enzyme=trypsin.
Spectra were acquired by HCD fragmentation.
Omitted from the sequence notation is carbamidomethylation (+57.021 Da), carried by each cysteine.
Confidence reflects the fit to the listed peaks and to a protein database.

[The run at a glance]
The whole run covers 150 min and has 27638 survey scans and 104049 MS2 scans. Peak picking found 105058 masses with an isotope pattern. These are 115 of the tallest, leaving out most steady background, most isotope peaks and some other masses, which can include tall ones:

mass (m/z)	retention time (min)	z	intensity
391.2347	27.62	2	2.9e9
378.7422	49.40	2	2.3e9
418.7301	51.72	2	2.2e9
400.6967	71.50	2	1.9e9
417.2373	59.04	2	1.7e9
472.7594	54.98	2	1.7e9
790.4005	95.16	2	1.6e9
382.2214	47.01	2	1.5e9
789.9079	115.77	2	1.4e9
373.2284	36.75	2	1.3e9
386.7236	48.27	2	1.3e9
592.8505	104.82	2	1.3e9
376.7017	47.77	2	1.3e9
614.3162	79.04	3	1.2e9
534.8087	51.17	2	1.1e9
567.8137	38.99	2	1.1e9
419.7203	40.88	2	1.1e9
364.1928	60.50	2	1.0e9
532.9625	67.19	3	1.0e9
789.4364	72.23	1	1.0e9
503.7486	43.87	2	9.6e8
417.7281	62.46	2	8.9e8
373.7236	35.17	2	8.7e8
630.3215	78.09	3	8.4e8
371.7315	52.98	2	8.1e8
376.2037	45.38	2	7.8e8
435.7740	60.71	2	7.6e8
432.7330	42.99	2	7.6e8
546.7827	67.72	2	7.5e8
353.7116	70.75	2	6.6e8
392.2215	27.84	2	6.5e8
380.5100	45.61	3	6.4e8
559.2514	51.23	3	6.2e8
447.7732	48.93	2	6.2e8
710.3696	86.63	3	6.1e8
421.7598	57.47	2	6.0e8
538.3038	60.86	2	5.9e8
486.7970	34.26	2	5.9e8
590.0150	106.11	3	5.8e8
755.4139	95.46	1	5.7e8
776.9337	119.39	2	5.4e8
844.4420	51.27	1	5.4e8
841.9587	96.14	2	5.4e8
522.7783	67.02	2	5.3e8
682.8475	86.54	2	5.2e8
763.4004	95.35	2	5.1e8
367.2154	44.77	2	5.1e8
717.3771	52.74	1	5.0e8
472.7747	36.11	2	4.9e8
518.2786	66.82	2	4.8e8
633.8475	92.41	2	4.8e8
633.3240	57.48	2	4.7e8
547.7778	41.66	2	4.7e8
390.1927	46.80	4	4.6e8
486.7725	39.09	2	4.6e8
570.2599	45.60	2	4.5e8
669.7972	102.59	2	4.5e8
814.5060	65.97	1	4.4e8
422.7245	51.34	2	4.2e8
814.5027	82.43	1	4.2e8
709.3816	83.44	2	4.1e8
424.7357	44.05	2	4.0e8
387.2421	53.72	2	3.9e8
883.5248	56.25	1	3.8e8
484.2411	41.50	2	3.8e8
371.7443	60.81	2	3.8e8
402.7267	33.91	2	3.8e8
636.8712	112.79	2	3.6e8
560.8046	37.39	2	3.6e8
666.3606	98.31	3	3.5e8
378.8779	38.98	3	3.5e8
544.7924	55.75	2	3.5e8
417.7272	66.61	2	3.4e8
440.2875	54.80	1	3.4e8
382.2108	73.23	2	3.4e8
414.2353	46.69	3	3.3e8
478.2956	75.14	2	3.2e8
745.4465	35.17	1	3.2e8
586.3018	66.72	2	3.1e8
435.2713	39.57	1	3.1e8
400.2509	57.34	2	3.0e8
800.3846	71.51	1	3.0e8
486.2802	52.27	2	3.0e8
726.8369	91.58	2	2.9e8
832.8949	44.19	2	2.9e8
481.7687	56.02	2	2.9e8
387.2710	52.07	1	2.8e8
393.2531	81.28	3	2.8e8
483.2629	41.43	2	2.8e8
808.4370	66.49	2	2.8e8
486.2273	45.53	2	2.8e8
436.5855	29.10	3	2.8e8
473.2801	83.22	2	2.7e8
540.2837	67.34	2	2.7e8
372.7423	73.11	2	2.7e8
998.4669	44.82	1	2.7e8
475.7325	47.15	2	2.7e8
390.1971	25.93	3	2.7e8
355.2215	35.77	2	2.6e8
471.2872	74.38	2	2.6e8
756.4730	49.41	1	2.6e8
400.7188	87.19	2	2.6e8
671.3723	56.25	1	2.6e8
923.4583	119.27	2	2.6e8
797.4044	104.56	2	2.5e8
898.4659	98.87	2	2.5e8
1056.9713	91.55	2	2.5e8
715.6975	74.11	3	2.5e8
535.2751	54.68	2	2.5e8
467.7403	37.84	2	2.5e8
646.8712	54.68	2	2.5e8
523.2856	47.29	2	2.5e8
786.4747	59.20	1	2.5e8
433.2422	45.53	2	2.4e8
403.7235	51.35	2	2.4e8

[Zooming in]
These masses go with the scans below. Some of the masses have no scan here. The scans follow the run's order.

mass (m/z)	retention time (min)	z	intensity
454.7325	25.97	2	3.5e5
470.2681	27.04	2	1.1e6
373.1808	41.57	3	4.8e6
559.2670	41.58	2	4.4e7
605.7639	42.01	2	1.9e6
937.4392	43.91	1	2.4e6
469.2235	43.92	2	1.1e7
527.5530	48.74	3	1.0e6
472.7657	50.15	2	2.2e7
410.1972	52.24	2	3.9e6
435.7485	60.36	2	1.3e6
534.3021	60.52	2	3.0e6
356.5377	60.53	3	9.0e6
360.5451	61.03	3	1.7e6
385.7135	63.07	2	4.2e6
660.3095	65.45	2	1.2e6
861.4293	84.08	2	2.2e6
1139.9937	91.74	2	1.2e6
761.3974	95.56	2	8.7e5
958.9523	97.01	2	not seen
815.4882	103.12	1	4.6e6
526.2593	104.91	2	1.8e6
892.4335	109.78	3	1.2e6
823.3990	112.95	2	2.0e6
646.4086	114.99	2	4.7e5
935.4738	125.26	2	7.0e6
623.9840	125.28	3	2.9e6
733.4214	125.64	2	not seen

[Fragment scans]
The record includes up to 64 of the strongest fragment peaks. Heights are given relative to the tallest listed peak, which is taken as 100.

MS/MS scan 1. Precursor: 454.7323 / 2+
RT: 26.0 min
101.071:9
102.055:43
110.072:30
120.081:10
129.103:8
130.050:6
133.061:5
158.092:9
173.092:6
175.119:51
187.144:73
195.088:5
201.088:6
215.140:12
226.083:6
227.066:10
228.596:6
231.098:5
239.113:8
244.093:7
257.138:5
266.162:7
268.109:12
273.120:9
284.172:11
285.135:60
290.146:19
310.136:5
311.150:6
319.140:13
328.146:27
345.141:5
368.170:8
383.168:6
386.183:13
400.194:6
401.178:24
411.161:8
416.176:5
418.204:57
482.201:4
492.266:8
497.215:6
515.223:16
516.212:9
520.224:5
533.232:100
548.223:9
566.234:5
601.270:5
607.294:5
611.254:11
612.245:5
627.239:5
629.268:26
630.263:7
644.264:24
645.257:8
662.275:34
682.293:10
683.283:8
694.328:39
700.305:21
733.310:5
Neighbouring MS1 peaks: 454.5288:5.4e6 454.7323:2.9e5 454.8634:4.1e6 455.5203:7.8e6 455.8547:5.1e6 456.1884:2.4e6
Assignment: TLSDAHHK (likely, 70%)
Fragment annotation: 110.072: imm(H), 129.103: y_1-H2O, 187.144: a_2, 215.140: b_2, 266.162: y_2-H2O, 284.172: y_2, 492.266: y_4, 607.294: y_5, 694.328: y_6

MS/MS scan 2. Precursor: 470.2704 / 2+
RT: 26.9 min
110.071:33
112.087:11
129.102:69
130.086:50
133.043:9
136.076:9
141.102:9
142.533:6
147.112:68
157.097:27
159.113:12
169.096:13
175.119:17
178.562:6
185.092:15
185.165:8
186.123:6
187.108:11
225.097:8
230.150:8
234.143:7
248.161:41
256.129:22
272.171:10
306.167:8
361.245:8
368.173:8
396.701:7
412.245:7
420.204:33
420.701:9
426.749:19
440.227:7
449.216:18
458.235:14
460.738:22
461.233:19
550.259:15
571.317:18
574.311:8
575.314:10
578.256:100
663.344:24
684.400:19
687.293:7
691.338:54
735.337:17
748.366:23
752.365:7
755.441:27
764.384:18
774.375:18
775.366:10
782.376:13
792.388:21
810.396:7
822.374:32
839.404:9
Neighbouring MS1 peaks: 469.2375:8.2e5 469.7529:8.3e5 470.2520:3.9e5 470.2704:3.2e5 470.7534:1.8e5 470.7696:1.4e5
Assignment: SPALISHSK (very likely, 90%)
Fragment annotation: 110.071: imm(H), 129.102: y_1-H2O, 130.086: y_1-NH3, 147.112: y_1, 157.097: a_2, 185.092: b_2, 234.143: y_2, 256.129: b_3, 426.749: y_8²⁺, 440.227: y_4-H2O, 458.235: y_4, 571.317: y_5, 684.400: y_6, 755.441: y_7

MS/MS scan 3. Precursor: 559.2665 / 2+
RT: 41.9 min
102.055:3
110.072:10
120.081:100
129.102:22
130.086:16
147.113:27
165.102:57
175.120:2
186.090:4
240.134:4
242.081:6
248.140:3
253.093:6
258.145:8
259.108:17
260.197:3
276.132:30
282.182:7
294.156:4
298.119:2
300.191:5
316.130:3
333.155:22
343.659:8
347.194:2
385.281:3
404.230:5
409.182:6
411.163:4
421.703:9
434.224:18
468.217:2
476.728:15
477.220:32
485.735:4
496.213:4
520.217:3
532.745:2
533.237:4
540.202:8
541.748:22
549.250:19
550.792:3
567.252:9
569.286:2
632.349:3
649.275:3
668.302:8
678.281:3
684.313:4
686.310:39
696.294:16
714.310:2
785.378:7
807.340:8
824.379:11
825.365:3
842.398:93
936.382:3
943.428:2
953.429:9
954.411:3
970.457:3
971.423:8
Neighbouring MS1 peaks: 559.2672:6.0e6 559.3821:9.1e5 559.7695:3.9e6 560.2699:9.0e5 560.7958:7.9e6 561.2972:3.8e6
Assignment: FQGVHDSAEK (near certain, 99%)
Fragment annotation: 102.055: imm(E), 110.072: imm(H), 120.081: imm(F), 129.102: y_1-H2O, 130.086: y_1-NH3, 147.113: y_1, 248.140: a_2, 253.093: HD internal, 258.145: y_2-H2O, 259.108: b_2-NH3, 276.132: b_2, 294.156: GVH internal, 316.130: b_3-NH3, 333.155: b_3, 343.659: y_6²⁺, 347.194: y_3, 409.182: GVHD internal, 411.163: HDSA internal, 421.703: y_8²⁺, 434.224: y_4, 476.728: y_9-H2O²⁺, 477.220: y_9-NH3²⁺, 485.735: y_9²⁺, 549.250: y_5, 569.286: b_5, 668.302: y_6-H2O, 684.313: b_6, 686.310: y_6, 785.378: y_7, 842.398: y_8, 943.428: a_9, 970.457: y_9, 971.423: b_9

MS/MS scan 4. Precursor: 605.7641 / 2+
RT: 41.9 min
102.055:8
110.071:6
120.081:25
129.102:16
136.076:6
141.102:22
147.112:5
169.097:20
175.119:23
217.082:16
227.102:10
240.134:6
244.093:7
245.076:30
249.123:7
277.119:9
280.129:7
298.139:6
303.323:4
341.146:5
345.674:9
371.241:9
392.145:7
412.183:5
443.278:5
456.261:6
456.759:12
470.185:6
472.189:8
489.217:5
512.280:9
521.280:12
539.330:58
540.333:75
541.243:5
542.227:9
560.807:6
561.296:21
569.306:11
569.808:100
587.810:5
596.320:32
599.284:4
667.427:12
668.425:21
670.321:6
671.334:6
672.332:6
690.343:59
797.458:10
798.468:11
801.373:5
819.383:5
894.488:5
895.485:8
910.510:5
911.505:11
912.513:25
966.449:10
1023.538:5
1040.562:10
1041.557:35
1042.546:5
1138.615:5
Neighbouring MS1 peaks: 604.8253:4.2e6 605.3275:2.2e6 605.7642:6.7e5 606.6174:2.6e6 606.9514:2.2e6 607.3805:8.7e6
Assignment: DEFEPSSNSAK (very likely, 90%)
Fragment annotation: 102.055: imm(E), 120.081: imm(F), 129.102: y_1-H2O, 147.112: y_1, 217.082: a_2, 245.076: b_2, 345.674: y_7²⁺, 392.145: b_3, 672.332: y_7-H2O, 690.343: y_7, 801.373: y_8-H2O, 819.383: y_8, 966.449: y_9

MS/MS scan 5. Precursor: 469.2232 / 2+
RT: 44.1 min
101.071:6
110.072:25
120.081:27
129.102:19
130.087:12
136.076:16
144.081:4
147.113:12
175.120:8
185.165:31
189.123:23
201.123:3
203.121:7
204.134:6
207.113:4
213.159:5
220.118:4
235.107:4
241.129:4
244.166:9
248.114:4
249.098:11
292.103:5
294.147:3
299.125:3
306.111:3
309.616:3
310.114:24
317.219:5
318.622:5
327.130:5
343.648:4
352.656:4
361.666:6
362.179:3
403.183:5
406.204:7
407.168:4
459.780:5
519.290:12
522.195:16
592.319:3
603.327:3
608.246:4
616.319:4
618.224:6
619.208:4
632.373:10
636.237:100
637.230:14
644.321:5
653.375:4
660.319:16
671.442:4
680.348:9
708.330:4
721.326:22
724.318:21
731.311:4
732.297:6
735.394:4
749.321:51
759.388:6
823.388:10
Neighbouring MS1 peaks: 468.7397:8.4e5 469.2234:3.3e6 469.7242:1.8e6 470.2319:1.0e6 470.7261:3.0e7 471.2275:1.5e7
Assignment: HGDPDNIVA (near certain, 99%)
Fragment annotation: 110.072: imm(H), 185.165: IV-CO internal, 189.123: y_2, 213.159: IV internal, 292.103: b_3-H2O, 309.616: b_6-H2O²⁺, 310.114: b_3, 318.622: b_6²⁺, 327.130: PDN internal, 407.168: b_4, 522.195: b_5, 608.246: a_6, 618.224: b_6-H2O, 619.208: b_6-NH3, 636.237: b_6, 721.326: a_7, 731.311: b_7-H2O, 732.297: b_7-NH3, 749.321: b_7

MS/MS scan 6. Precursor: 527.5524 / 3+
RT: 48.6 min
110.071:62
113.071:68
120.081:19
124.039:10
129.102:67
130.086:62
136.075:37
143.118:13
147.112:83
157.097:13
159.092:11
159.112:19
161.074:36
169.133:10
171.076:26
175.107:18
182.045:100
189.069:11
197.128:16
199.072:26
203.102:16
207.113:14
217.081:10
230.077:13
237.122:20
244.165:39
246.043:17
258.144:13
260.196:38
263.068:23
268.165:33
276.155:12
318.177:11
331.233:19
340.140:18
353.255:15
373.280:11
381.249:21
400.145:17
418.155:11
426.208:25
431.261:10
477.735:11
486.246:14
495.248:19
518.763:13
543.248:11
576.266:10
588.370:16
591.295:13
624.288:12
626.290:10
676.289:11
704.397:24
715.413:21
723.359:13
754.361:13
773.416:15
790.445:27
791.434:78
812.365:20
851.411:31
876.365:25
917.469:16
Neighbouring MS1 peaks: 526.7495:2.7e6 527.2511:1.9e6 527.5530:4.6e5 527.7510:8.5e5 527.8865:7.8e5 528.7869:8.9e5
Assignment: GMNDSTVWM(+15.99)SHGDK (very likely, 90%)
Fragment annotation: 110.071: imm(H), 129.102: y_1-H2O, 130.086: y_1-NH3, 147.112: y_1, 159.092: imm(W), 161.074: a_2, 189.069: b_2, 543.248: y_5, 626.290: y_6-CH4SO, 812.365: y_7-CH4SO, 876.365: y_7

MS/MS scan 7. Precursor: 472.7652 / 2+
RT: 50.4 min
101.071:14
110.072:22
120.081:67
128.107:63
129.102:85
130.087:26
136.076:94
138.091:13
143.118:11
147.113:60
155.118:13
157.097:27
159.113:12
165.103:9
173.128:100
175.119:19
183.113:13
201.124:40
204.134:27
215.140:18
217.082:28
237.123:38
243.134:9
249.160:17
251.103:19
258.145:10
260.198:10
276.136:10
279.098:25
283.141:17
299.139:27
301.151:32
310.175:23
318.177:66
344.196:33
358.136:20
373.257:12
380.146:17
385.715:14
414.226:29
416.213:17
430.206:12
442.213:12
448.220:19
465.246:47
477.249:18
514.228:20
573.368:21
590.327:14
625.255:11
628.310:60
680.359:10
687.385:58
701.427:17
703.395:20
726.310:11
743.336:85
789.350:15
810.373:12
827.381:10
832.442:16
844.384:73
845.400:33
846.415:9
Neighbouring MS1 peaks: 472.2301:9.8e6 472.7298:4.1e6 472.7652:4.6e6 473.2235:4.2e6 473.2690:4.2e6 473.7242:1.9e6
Assignment: VGTPICAVK (near certain, 99%)
Fragment annotation: 129.102: a_2, 130.087: y_1-NH3, 147.113: y_1, 157.097: b_2, 258.145: b_3, 344.196: y_6²⁺, 385.715: y_7-H2O²⁺, 414.226: y_8-H2O²⁺, 442.213: PICA internal, 477.249: y_4, 590.327: y_5, 628.310: b_6, 687.385: y_6

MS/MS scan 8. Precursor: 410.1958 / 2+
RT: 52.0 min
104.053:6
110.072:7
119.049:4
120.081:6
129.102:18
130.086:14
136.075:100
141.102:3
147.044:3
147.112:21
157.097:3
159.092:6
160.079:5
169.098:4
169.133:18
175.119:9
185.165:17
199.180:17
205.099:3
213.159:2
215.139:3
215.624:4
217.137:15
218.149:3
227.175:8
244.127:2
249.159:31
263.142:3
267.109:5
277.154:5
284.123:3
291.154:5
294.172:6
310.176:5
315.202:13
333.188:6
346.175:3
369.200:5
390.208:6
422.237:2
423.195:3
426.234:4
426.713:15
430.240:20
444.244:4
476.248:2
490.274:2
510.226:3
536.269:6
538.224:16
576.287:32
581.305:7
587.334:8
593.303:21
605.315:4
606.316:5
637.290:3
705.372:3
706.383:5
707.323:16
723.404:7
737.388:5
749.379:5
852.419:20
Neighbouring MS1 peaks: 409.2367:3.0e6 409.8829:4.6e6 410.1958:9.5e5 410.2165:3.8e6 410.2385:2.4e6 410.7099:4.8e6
Assignment: PADIM(+15.99)EK (very likely, 90%)
Fragment annotation: 104.053: imm(M), 129.102: y_1-H2O, 130.086: y_1-NH3, 141.102: a_2, 147.112: y_1, 169.098: b_2, 284.123: b_3, 423.195: y_3, 536.269: y_4

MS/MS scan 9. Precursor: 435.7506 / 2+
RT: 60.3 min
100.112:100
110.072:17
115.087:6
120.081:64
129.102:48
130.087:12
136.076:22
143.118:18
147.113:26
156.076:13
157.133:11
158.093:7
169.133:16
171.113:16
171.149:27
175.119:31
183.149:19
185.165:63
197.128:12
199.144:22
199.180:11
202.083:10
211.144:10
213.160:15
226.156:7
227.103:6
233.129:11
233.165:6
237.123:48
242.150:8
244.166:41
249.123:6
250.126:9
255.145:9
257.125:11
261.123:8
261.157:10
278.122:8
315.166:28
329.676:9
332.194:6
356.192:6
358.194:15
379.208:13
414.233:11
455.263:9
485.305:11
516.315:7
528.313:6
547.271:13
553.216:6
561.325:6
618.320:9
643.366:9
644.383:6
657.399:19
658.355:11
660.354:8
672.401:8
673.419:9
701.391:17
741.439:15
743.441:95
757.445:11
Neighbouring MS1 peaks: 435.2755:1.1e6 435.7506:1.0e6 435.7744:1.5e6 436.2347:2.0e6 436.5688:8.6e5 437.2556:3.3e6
Assignment: LPIVDADK (very likely, 90%)
Fragment annotation: 129.102: y_1-H2O, 130.087: y_1-NH3, 147.113: y_1, 183.149: a_2, 211.144: b_2, 315.166: y_3-H2O, 379.208: y_7²⁺, 547.271: y_5, 660.354: y_6

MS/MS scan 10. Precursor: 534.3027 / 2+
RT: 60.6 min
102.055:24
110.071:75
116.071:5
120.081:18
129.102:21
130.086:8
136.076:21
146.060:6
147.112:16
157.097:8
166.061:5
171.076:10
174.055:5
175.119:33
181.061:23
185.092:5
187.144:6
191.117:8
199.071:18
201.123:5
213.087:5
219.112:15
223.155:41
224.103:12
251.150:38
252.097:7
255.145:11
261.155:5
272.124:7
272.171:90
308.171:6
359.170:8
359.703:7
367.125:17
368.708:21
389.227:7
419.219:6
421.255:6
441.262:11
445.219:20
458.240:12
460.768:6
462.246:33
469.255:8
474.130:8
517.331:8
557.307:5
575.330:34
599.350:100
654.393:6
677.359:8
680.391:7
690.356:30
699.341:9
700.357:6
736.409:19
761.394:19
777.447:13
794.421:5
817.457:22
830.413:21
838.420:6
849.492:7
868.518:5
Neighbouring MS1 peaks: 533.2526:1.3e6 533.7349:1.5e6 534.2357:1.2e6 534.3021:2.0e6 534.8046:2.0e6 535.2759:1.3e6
Assignment: FALHPEVVR (near certain, 99%)
Fragment annotation: 102.055: imm(E), 110.071: imm(H), 120.081: imm(F), 175.119: y_1, 191.117: a_2, 219.112: b_2, 359.703: y_6-H2O²⁺, 368.708: y_6²⁺, 441.262: a_4, 460.768: y_8²⁺, 469.255: b_4, 599.350: y_5, 736.409: y_6, 794.421: b_7, 849.492: y_7

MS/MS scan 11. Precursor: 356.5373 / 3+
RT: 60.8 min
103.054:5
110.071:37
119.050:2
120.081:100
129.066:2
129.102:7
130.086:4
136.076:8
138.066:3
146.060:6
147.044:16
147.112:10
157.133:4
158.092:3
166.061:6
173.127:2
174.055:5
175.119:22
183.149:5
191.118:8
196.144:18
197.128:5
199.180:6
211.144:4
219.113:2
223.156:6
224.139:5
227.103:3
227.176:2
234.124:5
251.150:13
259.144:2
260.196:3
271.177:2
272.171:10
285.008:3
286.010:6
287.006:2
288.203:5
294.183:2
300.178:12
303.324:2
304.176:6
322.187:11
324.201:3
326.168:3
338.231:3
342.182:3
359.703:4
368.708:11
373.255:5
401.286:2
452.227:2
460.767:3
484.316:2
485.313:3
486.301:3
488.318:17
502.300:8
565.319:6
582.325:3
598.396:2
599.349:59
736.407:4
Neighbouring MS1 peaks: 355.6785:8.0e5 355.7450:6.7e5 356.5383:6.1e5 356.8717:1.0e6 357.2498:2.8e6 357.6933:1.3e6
Same neutral mass as scan 10, in a different charge state and at about the same time. Recurring here: that scan's b_2, y_1, y_5, y_6, y_6²⁺ and y_8²⁺.
Assignment: FALHPEVVR (near certain, 99%)
Fragment annotation: 110.071: imm(H), 120.081: imm(F), 158.092: y_1-NH3, 175.119: y_1, 191.118: a_2, 219.113: b_2, 223.156: LH-CO internal, 227.103: PE internal, 251.150: LH internal, 300.178: y_5²⁺, 322.187: ALH internal, 326.168: PEV internal, 359.703: y_6-H2O²⁺, 368.708: y_6²⁺, 373.255: y_3, 460.767: y_8²⁺, 502.300: y_4, 582.325: y_5-NH3, 599.349: y_5, 736.407: y_6

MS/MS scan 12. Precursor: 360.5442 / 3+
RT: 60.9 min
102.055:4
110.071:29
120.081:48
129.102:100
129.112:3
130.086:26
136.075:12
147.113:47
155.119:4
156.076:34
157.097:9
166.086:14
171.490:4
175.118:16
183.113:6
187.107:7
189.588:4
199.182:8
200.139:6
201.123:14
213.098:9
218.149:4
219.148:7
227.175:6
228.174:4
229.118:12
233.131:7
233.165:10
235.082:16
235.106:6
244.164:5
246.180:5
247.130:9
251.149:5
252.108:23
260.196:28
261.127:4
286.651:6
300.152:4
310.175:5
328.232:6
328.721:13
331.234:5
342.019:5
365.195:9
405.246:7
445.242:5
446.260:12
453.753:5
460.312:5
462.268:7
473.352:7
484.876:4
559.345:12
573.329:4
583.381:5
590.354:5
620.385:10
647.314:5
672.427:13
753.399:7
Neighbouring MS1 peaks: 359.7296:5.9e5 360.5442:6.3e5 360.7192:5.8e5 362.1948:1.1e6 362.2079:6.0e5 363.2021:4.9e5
Assignment: GVNHLLGELK (near certain, 99%)
Fragment annotation: 102.055: imm(E), 110.071: imm(H), 129.102: a_2, 130.086: y_1-NH3, 147.113: y_1, 157.097: b_2, 199.182: LL-CO internal, 227.175: LL internal, 251.149: HL internal, 252.108: NH internal, 260.196: y_2, 300.152: LGE internal, 365.195: NHL internal, 405.246: y_7²⁺, 446.260: y_4, 453.753: y_8-NH3²⁺, 462.268: y_8²⁺, 559.345: y_5, 672.427: y_6

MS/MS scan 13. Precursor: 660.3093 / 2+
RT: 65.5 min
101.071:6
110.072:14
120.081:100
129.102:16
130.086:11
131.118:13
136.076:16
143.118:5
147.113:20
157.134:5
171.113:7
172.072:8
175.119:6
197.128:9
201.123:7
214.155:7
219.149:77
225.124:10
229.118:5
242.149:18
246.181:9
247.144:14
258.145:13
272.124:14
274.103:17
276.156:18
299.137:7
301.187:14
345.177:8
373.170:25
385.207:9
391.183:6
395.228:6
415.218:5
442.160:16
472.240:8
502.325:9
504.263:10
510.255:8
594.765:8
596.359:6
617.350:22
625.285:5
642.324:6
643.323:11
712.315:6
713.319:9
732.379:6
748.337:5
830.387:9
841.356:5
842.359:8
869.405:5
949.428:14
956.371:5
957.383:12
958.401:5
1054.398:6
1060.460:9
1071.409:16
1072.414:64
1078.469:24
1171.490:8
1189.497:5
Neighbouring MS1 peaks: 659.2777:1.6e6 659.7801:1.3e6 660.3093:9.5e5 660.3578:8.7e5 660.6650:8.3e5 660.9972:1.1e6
Assignment: IQEGCDILDEK (near certain, 99%)
Fragment annotation: 101.071: imm(Q), 129.102: y_1-H2O, 130.086: y_1-NH3, 147.113: y_1, 214.155: a_2, 225.124: b_2-NH3, 242.149: b_2, 258.145: y_2-H2O, 276.156: y_2, 373.170: y_3-H2O, 391.183: y_3, 504.263: y_4, 594.765: y_10-H2O²⁺, 617.350: y_5, 732.379: y_6, 949.428: y_8, 1060.460: y_9-H2O, 1078.469: y_9, 1189.497: y_10-NH3

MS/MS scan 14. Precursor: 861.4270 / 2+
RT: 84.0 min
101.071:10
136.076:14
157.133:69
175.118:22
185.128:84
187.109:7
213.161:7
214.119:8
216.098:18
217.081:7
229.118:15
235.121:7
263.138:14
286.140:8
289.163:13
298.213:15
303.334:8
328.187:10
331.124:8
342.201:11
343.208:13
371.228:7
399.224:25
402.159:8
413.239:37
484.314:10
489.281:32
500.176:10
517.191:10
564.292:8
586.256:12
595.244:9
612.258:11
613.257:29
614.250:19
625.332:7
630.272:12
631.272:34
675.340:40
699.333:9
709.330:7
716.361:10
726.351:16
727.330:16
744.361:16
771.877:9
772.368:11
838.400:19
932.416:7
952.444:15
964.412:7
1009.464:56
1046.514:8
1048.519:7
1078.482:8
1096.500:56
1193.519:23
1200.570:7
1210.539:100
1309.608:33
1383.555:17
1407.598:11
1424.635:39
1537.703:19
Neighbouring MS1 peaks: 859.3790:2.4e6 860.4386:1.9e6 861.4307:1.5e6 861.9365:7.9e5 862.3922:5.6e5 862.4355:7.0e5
Assignment: AILDVNSGNYGESLNR (near certain, 99%)
Fragment annotation: 136.076: imm(Y), 157.133: a_2, 175.118: y_1, 185.128: b_2, 214.119: VN internal, 217.081: ES internal, 229.118: LD internal, 289.163: y_2, 298.213: b_3, 328.187: LDV internal, 342.201: ILD internal, 413.239: b_4, 489.281: y_4, 675.340: y_6, 838.400: y_7, 952.444: y_8, 1009.464: y_9, 1078.482: y_10-H2O, 1096.500: y_10, 1193.519: y_11-NH3, 1210.539: y_11, 1309.608: y_12, 1407.598: y_13-NH3, 1424.635: y_13, 1537.703: y_14

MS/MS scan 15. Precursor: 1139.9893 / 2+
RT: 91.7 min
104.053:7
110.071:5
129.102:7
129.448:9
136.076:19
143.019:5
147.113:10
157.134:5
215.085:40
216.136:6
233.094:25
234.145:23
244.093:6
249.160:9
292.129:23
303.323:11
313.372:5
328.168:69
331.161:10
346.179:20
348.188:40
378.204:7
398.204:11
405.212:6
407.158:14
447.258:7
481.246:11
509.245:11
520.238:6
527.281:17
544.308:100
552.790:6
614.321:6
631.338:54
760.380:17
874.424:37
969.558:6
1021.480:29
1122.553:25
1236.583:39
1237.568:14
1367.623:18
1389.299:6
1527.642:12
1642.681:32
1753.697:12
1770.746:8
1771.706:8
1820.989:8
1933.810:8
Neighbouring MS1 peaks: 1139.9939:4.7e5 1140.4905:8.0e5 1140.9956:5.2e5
Assignment: MTIYQDCMNTFNESPVNSK (near certain, 99%)
Fragment annotation: 104.053: imm(M), 129.102: y_1-H2O, 136.076: imm(Y), 147.113: y_1, 215.085: b_2-H2O, 216.136: y_2-H2O, 233.094: b_2, 234.145: y_2, 244.093: QD internal, 292.129: YQ internal, 328.168: b_3-H2O, 331.161: y_3-NH3, 346.179: b_3, 348.188: y_3, 378.204: TIY internal, 398.204: SPVN internal, 405.212: IYQ internal, 407.158: YQD internal, 447.258: y_4, 481.246: a_4, 509.245: b_4, 520.238: IYQD internal, 527.281: y_5-NH3, 544.308: y_5, 614.321: y_6-NH3, 631.338: y_6, 760.380: y_7, 874.424: y_8, 1021.480: y_9, 1122.553: y_10, 1236.583: y_11, 1367.623: y_12, 1527.642: y_13, 1642.681: y_14, 1753.697: y_15-NH3, 1770.746: y_15, 1933.810: y_16

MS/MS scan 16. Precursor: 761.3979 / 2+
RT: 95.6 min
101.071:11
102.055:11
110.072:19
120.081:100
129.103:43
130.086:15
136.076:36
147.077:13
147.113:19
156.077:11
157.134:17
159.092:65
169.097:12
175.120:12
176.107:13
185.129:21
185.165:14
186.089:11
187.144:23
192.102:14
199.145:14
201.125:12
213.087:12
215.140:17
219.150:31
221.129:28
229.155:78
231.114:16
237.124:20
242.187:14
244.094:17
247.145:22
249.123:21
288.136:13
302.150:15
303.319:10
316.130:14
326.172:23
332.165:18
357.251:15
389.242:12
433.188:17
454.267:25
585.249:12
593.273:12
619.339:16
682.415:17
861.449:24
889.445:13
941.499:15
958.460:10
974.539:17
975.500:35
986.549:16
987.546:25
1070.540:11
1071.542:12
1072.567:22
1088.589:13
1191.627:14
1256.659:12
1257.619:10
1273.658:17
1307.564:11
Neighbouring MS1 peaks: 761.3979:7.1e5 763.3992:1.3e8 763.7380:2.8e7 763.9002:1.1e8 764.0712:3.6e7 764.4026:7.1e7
Assignment: FTANLNEITEIEK (near certain, 99%)
Fragment annotation: 102.055: imm(E), 120.081: imm(F), 129.103: y_1-H2O, 130.086: y_1-NH3, 147.113: y_1, 221.129: a_2, 231.114: b_2-H2O, 249.123: b_2, 302.150: b_3-H2O, 389.242: y_3, 619.339: y_5, 861.449: y_7, 958.460: y_8-NH3, 975.500: y_8, 1071.542: y_9-NH3, 1088.589: y_9, 1256.659: y_11-NH3, 1273.658: y_11

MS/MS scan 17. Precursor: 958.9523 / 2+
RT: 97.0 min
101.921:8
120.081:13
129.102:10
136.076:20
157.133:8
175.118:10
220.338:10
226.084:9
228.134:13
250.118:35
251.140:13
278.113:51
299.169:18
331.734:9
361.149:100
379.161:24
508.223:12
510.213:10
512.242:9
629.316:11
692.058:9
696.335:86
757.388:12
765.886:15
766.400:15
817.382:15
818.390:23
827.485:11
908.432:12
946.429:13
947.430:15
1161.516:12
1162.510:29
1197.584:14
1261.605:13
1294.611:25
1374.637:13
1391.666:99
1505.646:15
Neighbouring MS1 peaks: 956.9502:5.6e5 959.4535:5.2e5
Assignment: NYTFPPVNEEELSYSK (very likely, 90%)
Fragment annotation: 120.081: imm(F), 129.102: y_1-H2O, 136.076: imm(Y), 250.118: a_2, 278.113: b_2, 361.149: b_3-H2O, 379.161: b_3, 508.223: b_4-H2O, 696.335: y_12²⁺, 1294.611: y_11, 1374.637: y_12-NH3, 1391.666: y_12

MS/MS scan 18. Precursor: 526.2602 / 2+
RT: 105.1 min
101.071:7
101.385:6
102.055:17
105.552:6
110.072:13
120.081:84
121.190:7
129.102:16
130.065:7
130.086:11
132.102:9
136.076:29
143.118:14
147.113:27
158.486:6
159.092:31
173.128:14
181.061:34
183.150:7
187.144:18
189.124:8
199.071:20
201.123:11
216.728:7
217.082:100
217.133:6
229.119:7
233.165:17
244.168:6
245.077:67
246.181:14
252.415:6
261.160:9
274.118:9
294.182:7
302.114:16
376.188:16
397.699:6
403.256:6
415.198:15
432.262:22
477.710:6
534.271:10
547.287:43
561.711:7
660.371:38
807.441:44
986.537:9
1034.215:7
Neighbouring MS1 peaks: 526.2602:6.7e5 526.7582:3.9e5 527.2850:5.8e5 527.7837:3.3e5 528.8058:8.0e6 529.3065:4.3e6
Assignment: DEFIDWVK (near certain, 99%)
Fragment annotation: 102.055: imm(E), 120.081: imm(F), 129.102: y_1-H2O, 130.086: y_1-NH3, 147.113: y_1, 159.092: imm(W), 201.123: ID-CO internal, 217.082: a_2, 229.119: ID internal, 233.165: FI-CO internal, 245.077: b_2, 246.181: y_2, 261.160: FI internal, 274.118: DW-CO internal, 302.114: DW internal, 376.188: FID internal, 415.198: IDW internal, 432.262: y_3, 547.287: y_4, 660.371: y_5, 807.441: y_6

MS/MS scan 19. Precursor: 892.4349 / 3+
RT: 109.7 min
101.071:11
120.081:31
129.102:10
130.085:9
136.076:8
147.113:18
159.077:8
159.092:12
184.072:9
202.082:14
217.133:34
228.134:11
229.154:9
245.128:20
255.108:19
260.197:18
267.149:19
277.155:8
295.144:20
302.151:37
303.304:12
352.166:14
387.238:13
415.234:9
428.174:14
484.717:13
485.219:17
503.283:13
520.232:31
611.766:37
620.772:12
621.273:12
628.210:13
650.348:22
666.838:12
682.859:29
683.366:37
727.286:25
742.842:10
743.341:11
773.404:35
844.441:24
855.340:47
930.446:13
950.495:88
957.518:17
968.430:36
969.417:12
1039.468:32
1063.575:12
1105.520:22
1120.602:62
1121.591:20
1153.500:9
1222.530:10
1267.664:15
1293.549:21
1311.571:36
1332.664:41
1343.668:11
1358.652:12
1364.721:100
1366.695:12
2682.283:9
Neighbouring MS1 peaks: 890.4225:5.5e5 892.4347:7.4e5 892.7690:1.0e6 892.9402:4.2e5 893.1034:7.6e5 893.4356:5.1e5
Assignment: NTDHCVQLANSAPFGLGGSVFGADIK (near certain, 99%)
Fragment annotation: 101.071: imm(Q), 120.081: imm(F), 129.102: y_1-H2O, 130.085: y_1-NH3, 147.113: y_1, 159.077: SA internal, 184.072: NS-H2O internal, 202.082: NS internal, 217.133: PF-CO internal, 228.134: VQ internal, 245.128: PF internal, 260.197: y_2, 302.151: PFG internal, 415.234: PFGL internal, 428.174: b_7²⁺, 484.717: b_8²⁺, 503.283: y_5, 520.232: b_9²⁺, 611.766: b_11-H2O²⁺, 620.772: b_11²⁺, 621.273: b_11²⁺+i, 628.210: b_5, 650.348: y_6, 682.859: y_14²⁺, 683.366: y_14²⁺+i, 727.286: b_6, 855.340: b_7, 950.495: y_10, 968.430: b_8, 1039.468: b_9, 1063.575: y_11, 1120.602: y_12, 1153.500: b_10, 1222.530: b_11-H2O, 1267.664: y_13, 1293.549: b_12-H2O, 1311.571: b_12, 1364.721: y_14
Another precursor seems to contribute: FFGTPDYLAPETIEGK (2+), giving 295.144: b_2, 352.166: b_3, 773.404: y_7, 844.441: y_8, 957.518: y_9, 1332.664: y_12

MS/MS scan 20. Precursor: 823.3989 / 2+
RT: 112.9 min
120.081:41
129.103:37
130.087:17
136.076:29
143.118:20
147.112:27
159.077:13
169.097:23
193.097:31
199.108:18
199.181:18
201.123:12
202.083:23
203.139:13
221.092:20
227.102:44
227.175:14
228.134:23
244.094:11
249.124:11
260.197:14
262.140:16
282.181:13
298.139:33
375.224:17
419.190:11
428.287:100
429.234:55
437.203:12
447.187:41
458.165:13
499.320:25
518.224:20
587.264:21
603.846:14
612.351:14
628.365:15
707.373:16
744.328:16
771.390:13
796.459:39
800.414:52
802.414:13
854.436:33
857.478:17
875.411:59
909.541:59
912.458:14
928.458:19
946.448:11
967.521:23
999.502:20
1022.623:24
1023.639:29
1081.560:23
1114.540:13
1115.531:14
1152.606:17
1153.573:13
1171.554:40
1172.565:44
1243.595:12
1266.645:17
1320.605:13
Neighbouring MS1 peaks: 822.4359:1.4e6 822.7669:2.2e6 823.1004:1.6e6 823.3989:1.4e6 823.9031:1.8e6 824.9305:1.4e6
Assignment: EVSDGVIAPGYEPEAL (likely, 70%)
Fragment annotation: 136.076: imm(Y), 201.123: a_2, 203.139: y_2, 298.139: b_3-H2O, 429.234: y_4, 587.264: b_6, 771.390: b_8, 875.411: y_8, 946.448: y_9

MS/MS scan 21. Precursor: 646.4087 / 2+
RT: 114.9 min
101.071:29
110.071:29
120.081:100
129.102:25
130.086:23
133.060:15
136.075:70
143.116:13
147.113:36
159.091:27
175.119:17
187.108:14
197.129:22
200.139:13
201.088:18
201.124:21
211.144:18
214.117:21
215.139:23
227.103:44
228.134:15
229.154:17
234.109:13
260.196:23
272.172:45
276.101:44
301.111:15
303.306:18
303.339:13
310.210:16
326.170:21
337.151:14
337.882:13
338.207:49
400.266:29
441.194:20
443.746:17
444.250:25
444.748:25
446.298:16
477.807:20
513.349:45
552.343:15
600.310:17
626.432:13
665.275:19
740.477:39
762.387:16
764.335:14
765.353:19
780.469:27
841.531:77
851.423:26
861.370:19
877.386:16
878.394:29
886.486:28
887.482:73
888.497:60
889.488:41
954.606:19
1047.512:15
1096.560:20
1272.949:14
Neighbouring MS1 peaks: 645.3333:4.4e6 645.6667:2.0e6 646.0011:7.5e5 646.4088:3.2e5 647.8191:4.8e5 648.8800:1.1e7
Assignment: (-17.03)-QILLTNIIKPR (near certain, 99%)
Fragment annotation: 101.071: imm(Q), 175.119: y_1, 197.129: a_2, 272.172: y_2, 310.210: a_3, 338.207: b_3, 400.266: y_3, 477.807: y_8²⁺, 513.349: y_4, 552.343: b_5, 626.432: y_5, 740.477: y_6, 841.531: y_7, 954.606: y_8

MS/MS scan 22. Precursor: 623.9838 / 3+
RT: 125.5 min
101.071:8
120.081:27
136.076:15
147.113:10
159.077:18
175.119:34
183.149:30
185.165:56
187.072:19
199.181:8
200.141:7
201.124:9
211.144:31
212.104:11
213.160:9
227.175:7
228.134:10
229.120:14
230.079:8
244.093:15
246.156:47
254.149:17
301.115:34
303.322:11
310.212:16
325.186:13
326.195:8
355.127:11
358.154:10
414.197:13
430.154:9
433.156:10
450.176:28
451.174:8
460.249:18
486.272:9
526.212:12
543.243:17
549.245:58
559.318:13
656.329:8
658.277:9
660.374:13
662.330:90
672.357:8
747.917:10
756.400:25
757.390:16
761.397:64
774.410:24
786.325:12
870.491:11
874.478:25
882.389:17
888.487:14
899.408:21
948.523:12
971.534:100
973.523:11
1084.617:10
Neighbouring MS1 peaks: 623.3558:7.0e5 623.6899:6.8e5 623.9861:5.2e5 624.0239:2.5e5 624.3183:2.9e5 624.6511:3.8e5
Assignment: DANLEDQLPLVIVCDR (near certain, 99%)
Fragment annotation: 101.071: imm(Q), 159.077: a_2, 175.119: y_1, 183.149: LP-CO internal, 185.165: LV-CO internal, 187.072: b_2, 200.141: NL-CO internal, 211.144: LP internal, 213.160: LV internal, 228.134: NL internal, 244.093: DQ internal, 301.115: b_3, 310.212: PLV internal, 414.197: b_4, 433.156: y_3-NH3, 450.176: y_3, 486.272: y_8²⁺, 526.212: b_5-NH3, 543.243: b_5, 549.245: y_4, 662.330: y_5, 761.397: y_6, 786.325: b_7, 874.478: y_7, 882.389: b_8-NH3, 899.408: b_8, 971.534: y_8, 1084.617: y_9

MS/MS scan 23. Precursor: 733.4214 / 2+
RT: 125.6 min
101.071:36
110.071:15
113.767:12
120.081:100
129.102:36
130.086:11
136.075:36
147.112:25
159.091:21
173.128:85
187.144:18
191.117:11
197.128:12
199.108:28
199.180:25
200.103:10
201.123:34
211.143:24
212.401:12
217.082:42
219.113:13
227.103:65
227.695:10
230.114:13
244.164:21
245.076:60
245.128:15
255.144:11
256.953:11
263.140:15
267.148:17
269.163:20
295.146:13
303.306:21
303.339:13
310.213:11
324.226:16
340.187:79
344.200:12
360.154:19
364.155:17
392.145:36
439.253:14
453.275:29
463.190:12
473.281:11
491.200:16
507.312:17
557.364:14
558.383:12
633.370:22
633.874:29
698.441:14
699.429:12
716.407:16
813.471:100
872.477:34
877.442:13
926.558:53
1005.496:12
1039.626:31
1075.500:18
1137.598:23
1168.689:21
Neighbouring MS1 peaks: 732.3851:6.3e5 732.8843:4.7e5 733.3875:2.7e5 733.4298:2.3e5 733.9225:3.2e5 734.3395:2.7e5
Assignment: SLPEILPLEVIDK (likely, 80%)
Fragment annotation: 129.102: y_1-H2O, 130.086: y_1-NH3, 147.112: y_1, 173.128: a_2, 201.123: b_2, 324.226: ILP internal, 340.187: LPE internal, 439.253: PLEV internal, 633.370: y_11²⁺, 633.874: y_11²⁺+i, 716.407: y_6, 813.471: y_7, 926.558: y_8, 1039.626: y_9, 1168.689: y_10

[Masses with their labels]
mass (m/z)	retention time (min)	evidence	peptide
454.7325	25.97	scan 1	TLSDAHHK (uncertain)
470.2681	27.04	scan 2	SPALISHSK
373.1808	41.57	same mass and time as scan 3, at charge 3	FQGVHDSAEK
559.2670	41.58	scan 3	FQGVHDSAEK
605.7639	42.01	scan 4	DEFEPSSNSAK
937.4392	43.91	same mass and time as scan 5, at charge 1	HGDPDNIVA
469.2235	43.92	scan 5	HGDPDNIVA
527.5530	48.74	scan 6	GMNDSTVWM(+15.99)SHGDK
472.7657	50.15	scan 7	VGTPICAVK
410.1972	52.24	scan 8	PADIM(+15.99)EK
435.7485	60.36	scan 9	LPIVDADK
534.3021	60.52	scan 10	FALHPEVVR
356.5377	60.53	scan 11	FALHPEVVR
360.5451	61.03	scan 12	GVNHLLGELK
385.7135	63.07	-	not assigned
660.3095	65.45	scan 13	IQEGCDILDEK
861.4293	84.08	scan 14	AILDVNSGNYGESLNR
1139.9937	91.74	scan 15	MTIYQDCMNTFNESPVNSK
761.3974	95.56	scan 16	FTANLNEITEIEK
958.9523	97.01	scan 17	NYTFPPVNEEELSYSK
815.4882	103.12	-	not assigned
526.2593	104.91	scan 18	DEFIDWVK
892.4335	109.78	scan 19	NTDHCVQLANSAPFGLGGSVFGADIK
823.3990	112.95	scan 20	EVSDGVIAPGYEPEAL (uncertain)
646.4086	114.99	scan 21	(-17.03)-QILLTNIIKPR
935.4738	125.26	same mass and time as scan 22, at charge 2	DANLEDQLPLVIVCDR
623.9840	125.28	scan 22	DANLEDQLPLVIVCDR
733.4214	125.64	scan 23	SLPEILPLEVIDK (uncertain)